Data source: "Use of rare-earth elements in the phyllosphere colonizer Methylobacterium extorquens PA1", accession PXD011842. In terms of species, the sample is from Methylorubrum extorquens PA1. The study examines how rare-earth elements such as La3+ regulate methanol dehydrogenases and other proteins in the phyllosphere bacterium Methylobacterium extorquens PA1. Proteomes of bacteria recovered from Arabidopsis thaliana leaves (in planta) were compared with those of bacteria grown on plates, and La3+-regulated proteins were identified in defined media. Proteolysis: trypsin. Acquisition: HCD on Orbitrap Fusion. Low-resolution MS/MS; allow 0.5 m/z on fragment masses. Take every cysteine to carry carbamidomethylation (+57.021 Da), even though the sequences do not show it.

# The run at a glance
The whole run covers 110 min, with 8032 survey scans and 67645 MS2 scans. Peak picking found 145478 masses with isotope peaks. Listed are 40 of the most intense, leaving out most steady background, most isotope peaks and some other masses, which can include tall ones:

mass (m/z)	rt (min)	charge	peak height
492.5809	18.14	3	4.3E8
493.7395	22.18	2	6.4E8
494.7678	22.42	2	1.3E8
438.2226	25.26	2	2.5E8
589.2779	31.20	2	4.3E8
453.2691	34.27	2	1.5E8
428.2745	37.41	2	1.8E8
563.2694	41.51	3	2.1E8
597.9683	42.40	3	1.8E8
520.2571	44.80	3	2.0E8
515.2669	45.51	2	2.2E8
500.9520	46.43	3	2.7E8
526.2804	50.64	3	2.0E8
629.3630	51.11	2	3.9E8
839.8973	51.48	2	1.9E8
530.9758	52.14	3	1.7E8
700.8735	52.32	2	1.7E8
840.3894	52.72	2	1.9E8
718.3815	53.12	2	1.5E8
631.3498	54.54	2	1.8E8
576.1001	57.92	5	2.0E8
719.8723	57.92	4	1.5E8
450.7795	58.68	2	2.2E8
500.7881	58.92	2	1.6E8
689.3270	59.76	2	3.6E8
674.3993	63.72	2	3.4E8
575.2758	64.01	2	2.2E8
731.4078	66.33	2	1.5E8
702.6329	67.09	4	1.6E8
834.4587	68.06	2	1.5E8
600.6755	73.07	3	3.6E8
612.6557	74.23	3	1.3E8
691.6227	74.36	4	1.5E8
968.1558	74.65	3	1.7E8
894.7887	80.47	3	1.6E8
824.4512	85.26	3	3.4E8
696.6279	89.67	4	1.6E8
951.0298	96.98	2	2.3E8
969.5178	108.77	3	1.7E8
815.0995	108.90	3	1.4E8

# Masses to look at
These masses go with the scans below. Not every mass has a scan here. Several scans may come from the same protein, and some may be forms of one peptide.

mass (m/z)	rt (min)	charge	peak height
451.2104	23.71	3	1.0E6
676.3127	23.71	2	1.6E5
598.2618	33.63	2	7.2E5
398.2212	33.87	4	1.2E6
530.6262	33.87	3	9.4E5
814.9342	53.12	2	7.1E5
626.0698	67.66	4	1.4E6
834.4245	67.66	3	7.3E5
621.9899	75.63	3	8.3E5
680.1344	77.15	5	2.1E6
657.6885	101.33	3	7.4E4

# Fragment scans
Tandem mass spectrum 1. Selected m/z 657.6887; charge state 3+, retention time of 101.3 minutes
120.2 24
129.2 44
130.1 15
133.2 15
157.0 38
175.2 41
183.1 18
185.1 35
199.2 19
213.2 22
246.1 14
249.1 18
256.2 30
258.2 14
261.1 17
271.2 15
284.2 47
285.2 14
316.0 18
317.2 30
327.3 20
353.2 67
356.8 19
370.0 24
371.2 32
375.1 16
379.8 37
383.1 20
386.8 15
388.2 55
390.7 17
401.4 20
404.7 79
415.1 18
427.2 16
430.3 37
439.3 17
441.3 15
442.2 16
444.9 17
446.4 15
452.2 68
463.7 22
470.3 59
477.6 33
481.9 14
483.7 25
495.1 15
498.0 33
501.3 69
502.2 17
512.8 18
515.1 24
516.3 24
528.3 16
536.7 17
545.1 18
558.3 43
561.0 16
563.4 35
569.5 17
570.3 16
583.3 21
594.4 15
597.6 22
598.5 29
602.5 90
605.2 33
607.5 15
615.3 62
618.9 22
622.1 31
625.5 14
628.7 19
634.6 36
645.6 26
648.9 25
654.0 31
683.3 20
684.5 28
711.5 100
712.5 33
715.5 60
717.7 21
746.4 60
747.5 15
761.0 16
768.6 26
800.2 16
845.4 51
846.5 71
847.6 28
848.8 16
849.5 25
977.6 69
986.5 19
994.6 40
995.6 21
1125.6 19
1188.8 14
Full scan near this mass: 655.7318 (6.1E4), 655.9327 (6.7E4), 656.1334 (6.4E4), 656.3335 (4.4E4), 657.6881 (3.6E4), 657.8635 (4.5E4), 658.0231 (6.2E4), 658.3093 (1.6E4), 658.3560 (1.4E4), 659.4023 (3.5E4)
Marked peaks: 175.2 = y1 +R, 246.1 = y2 +A, 317.2 = y3 +A, 446.4 = y4 +E, 845.4 = y8, 628.7 = y12(2+), 800.2 = y15(2+) +QTN, 258.2 = b3 +SVA, 501.3 = b5 +DQ, 602.5 = b6 +T, 502.2 = b5 13C
Possible sequences:
1. SVADQTNLLALNATIEAAR, 80%
2. anything else, 20%

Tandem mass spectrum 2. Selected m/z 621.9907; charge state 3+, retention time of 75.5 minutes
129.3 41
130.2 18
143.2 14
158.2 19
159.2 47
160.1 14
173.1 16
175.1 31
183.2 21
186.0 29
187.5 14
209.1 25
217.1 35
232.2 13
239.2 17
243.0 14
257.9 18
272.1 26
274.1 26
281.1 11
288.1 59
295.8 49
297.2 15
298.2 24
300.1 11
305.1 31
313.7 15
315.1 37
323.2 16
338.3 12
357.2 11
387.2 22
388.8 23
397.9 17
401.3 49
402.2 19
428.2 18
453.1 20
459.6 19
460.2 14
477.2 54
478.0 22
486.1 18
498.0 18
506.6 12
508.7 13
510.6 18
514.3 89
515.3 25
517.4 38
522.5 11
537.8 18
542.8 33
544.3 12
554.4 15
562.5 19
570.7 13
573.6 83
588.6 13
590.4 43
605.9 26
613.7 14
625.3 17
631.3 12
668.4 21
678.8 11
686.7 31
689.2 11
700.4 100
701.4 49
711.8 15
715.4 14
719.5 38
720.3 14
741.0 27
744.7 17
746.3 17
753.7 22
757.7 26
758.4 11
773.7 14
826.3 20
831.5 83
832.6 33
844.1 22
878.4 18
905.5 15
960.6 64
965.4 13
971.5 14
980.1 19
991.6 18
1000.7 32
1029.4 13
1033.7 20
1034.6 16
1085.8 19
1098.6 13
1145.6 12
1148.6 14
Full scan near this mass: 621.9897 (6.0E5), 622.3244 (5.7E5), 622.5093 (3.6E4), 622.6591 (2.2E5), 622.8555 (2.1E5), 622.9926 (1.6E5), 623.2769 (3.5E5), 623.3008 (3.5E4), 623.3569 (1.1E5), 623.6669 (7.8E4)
Marked peaks: 175.1 = y1 +R, 288.1 = y2 +L, 401.3 = y3 +I, 514.3 = y4 +L, 257.9 = y4(2+), 700.4 = y5 +W, 831.5 = y6 +M, 960.6 = y7 +E, 1145.6 = y9 +GQ, 573.6 = y9(2+), 209.1 = b2 +HA, 323.2 = b3 +N, 477.2 = b5 +PG, 239.2 = b5(2+), 590.4 = b6 +L, 295.8 = b6(2+), 719.5 = b7 +E, 388.8 = b8(2+) +G, 517.4 = b10(2+) +QE, 305.1 = b3-H2O, 460.2 = b5-NH3, 758.4 = b8-H2O, 159.2 = imm W, 515.3 = y4 13C, 701.4 = y5 13C, 720.3 = b7 13C, 832.6 = y6 13C
Possible sequences:
1. HANPGLEGQEMWLILR, 99%

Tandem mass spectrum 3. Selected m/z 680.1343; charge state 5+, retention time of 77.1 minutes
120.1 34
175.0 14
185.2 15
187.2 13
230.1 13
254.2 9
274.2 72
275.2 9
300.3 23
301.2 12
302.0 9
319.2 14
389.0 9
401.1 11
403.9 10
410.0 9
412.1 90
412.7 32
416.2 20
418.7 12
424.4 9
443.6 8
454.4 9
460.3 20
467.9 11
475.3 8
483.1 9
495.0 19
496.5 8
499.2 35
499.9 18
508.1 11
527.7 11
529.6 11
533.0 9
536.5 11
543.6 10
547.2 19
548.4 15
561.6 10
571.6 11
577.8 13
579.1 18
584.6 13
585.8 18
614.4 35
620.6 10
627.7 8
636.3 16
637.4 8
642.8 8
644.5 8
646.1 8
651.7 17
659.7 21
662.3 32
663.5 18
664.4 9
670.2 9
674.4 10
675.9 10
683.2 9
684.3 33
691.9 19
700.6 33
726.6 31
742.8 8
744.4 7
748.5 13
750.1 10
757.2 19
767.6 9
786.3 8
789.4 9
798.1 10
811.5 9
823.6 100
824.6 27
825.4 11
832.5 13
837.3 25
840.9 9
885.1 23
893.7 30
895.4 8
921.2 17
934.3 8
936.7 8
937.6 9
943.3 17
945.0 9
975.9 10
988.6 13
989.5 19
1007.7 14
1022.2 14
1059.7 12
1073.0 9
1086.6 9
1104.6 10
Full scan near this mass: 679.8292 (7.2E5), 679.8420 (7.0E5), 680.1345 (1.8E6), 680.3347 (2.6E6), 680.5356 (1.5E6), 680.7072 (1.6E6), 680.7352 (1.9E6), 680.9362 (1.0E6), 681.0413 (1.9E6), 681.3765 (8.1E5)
Marked peaks: no assignments
Possible sequences: no confident match

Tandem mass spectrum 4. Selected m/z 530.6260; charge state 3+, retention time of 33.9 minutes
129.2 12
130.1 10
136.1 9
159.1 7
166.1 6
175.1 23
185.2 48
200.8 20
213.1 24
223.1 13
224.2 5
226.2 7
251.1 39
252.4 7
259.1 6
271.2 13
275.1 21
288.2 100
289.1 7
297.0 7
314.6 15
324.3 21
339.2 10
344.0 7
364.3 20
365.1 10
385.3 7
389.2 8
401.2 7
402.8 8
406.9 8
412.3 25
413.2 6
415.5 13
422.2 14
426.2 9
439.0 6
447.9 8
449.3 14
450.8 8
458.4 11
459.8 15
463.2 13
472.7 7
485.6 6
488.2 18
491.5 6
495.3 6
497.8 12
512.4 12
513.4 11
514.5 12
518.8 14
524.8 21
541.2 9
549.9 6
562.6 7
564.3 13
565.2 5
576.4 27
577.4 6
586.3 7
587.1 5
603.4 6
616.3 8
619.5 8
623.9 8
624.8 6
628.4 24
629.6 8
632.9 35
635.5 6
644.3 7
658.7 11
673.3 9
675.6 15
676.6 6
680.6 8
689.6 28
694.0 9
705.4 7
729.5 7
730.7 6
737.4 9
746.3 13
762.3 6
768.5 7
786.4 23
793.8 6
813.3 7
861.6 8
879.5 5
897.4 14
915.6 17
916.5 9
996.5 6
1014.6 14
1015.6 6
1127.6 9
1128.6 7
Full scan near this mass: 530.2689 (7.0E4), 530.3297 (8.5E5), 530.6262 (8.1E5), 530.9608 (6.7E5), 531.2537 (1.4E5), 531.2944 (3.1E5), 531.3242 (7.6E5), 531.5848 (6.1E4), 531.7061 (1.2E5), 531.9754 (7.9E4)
Marked peaks: 275.1 = y3 +AGK, 412.3 = y4 +H, 541.2 = y5 +E, 271.2 = y5(2+), 628.4 = y6 +S, 729.5 = y7 +T, 786.4 = y8 +G, 915.6 = y9 +E, 458.4 = y9(2+), 1014.6 = y10 +V, 339.2 = y10(3+), 1127.6 = y11 +L, 564.3 = y11(2+), 632.9 = y12(2+) +H, 689.6 = y13(2+) +L, 746.3 = y14(2+) +L, 213.1 = b2 +VL, 576.4 = b5 +LHL, 675.6 = b6 +V, 402.8 = b7(2+) +E, 861.6 = b8 +G, 658.7 = b12(2+), 694.0 = b13(2+) +A, 897.4 = y9-H2O, 996.5 = y10-H2O, 185.2 = a2, 463.2 = b4 or b13(3+), 524.8 = precursor-H2O(3+), 413.2 = y4 13C, 577.4 = b5 13C, 629.6 = y6 13C, 676.6 = b6 13C, 916.5 = y9 13C, 1015.6 = y10 13C, 1128.6 = y11 13C
Possible sequences:
1. VLLHLVEGTSEHAGK, 99%

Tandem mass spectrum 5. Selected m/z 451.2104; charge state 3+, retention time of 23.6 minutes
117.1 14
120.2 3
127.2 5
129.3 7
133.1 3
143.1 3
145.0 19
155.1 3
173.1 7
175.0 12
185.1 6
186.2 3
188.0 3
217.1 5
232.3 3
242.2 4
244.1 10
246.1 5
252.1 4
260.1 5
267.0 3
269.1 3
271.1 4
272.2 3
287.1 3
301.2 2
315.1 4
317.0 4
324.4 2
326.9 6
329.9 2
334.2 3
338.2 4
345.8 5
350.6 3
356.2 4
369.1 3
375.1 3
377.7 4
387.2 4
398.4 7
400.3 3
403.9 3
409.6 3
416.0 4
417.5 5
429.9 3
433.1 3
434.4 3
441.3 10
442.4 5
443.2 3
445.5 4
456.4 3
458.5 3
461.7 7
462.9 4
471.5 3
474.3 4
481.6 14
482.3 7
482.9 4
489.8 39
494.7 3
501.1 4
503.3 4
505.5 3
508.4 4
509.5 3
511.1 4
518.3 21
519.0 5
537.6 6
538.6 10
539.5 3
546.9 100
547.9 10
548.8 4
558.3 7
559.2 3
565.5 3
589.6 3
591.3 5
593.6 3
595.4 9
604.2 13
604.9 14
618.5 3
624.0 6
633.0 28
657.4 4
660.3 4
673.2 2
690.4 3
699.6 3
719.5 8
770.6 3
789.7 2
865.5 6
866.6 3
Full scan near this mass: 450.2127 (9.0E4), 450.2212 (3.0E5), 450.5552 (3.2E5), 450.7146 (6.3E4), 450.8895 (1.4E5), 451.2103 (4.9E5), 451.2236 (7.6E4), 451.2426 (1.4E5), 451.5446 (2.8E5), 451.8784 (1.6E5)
Marked peaks: 175.0 = y1 +R, 441.3 = y7(2+), 489.8 = y8(2+) +P, 518.3 = y9(2+) +G, 546.9 = y10(2+) +G, 604.2 = y11(2+) +D, 633.0 = y12(2+) +G, 145.0 = b2 +SG, 260.1 = b3 +D, 595.4 = y11-H2O(2+), 117.1 = a2
Possible sequences:
1. SGDGGPGCVSFRR, 95%

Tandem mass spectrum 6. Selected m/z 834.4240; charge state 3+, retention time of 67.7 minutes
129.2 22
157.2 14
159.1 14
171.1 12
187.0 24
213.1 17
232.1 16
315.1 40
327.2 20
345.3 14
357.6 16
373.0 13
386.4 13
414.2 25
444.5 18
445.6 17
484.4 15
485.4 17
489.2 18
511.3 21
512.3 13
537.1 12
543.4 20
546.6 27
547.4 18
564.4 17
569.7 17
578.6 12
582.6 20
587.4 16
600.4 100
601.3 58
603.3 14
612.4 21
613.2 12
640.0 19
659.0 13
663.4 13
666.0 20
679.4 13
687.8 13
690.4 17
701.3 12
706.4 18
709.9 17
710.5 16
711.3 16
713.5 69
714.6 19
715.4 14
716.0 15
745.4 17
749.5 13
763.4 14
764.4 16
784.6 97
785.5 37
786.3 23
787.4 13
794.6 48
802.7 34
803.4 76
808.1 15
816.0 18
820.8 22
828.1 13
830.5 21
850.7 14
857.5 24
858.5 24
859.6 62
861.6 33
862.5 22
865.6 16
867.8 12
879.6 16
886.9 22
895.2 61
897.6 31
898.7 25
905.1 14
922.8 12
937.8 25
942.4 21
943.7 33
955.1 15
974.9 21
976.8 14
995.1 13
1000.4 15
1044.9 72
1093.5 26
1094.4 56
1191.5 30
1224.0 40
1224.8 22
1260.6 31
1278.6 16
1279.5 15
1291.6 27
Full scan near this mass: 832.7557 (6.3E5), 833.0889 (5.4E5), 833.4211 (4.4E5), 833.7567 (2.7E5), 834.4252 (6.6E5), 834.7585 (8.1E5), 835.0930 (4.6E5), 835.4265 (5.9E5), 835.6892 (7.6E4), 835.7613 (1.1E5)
Marked peaks: 232.1 = y2 +GR, 345.3 = y3 +I, 543.4 = y5 +VV, 600.4 = y6 +G, 713.5 = y7 +L, 784.6 = y8 +A, 897.6 = y9 +I, 612.4 = y12(2+) +PND, 943.7 = y18(2+), 1044.9 = y20(2+) +AM, 1094.4 = y21(2+) +V, 187.0 = b2 +DA, 315.1 = b3 +Q, 414.2 = b4 +V, 489.2 = b9(2+), 1191.5 = b11 +DV, 1278.6 = b12 +S, 640.0 = b12(2+), 745.4 = b14(2+) +PN, 802.7 = b15(2+) +D, 859.6 = b16(2+) +I, 895.2 = b17(2+) +A, 327.2 = y3-H2O, 879.6 = y9-H2O, 159.1 = a2, 714.6 = y7 13C, 785.5 = y8 13C, 1279.5 = b12 13C
Possible sequences:
1. DAQVAMSHHDVSPNDIALGVVIGR, 99%

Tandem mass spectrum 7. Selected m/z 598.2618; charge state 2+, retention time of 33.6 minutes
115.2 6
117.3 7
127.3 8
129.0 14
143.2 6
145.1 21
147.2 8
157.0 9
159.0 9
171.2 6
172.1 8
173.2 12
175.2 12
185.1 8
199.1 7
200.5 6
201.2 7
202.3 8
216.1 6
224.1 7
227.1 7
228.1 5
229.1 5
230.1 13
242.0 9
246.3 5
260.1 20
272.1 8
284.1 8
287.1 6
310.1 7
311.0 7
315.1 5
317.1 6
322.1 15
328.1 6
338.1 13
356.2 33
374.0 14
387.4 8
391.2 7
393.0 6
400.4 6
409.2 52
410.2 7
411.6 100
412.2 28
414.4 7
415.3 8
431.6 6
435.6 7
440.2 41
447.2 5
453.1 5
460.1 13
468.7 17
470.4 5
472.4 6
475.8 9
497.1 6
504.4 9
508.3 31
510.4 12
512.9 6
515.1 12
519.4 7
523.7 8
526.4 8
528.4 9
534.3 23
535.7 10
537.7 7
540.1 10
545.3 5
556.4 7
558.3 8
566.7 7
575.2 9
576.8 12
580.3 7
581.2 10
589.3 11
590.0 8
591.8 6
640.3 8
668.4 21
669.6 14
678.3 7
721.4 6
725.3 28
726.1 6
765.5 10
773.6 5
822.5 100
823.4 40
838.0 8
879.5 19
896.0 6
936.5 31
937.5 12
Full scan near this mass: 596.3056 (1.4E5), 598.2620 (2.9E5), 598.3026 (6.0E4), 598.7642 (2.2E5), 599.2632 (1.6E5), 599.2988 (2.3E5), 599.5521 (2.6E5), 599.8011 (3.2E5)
Compared with scan 5, the neutral mass is about 156.10 Da lighter. Shared peaks include that scan's b2, b3 and y1. Moved by the same mass, divided by the ion's charge: that scan's y8(2+) to 411.6 (y7(2+) here), y9(2+) to 440.2 (y8(2+) here), y10(2+) to 468.7 (y9(2+) here).
Marked peaks: 175.2 = y1 +R, 322.1 = y2 +F, 409.2 = y3 +S, 508.3 = y4 +V, 668.4 = y5 +C, 725.3 = y6 +G, 822.5 = y7 +P, 411.6 = y7(2+), 879.5 = y8 +G, 440.2 = y8(2+), 936.5 = y9 +G, 468.7 = y9(2+), 145.1 = b2 +SG, 260.1 = b3 +D, 317.1 = b4 +G, 391.2 = y3-H2O, 242.0 = b3-H2O, 356.2 = b5-H2O, 453.1 = b6-H2O, 589.3 = precursor-H2O(2+), 410.2 = y3 13C, 823.4 = y7 13C, 937.5 = y9 13C
Possible sequences:
1. SGDGGPGCVSFR, 99%

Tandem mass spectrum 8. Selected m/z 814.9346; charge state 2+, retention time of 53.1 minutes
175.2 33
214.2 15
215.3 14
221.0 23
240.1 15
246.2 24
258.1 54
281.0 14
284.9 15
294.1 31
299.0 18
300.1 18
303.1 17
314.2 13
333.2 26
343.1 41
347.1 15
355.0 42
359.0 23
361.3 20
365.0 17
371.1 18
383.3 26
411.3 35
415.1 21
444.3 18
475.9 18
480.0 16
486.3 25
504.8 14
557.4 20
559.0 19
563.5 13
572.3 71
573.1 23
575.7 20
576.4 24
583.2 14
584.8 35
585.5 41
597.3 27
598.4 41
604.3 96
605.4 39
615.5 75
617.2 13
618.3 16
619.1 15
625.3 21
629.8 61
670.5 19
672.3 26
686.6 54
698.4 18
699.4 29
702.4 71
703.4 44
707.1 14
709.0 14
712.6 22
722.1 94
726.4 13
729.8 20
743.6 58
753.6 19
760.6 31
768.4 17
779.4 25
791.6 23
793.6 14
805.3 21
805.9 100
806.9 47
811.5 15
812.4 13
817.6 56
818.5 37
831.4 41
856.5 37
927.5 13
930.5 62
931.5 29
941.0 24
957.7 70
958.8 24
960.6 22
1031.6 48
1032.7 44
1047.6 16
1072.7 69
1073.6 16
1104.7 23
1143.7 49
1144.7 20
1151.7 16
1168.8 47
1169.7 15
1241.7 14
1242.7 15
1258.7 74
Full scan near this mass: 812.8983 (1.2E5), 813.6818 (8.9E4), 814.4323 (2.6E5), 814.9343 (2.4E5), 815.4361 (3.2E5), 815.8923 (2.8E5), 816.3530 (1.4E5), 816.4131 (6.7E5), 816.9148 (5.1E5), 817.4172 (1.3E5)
Marked peaks: 175.2 = y1 +R, 246.2 = y2 +A, 615.5 = y5 +QQL, 743.6 = y6 +K, 856.5 = y7 +L, 957.7 = y8 +T, 1072.7 = y9 +D, 1143.7 = y10 +A, 1258.7 = y11 +D, 686.6 = y12(2+) +L, 722.1 = y13(2+) +A, 258.1 = b3 +ADA, 486.3 = b5 +LD, 557.4 = b6 +A, 672.3 = b7 +D, 1241.7 = y11-NH3, 240.1 = b3-H2O, 1242.7 = a12, 805.9 = precursor-H2O(2+), 958.8 = y8 13C, 1073.6 = y9 13C, 1144.7 = y10 13C
Possible sequences:
1. ADALDADTLKQQLAR, 99%

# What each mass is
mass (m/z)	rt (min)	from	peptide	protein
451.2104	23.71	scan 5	SGDGGPGCVSFRR	obg
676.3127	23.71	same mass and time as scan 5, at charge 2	SGDGGPGCVSFRR	obg
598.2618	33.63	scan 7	SGDGGPGCVSFR	obg
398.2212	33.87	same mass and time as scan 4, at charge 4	VLLHLVEGTSEHAGK	obg
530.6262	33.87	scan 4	VLLHLVEGTSEHAGK	obg
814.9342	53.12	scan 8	ADALDADTLKQQLAR	obg
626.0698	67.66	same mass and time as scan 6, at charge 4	DAQVAMSHHDVSPNDIALGVVIGR	Arabinose ABC transporter permease (A0A1S1P7K4)
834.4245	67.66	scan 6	DAQVAMSHHDVSPNDIALGVVIGR	Arabinose ABC transporter permease (A0A1S1P7K4)
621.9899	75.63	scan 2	HANPGLEGQEMWLILR	obg
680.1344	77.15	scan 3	not assigned	-
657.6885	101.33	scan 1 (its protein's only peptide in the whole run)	SVADQTNLLALNATIEAAR (uncertain)	Methyl-accepting chemotaxis protein (A0AAX3WDI3), if the peptide is right (rests on one peptide)

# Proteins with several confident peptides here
- Scans 2, 4, 5, 7 and 8: 5 peptides of GTPase Obg (obg, A9VYM4, Methylorubrum extorquens). These scans cover residues 13-25, 140-155, 239-253 and 281-295 of its 344 residues.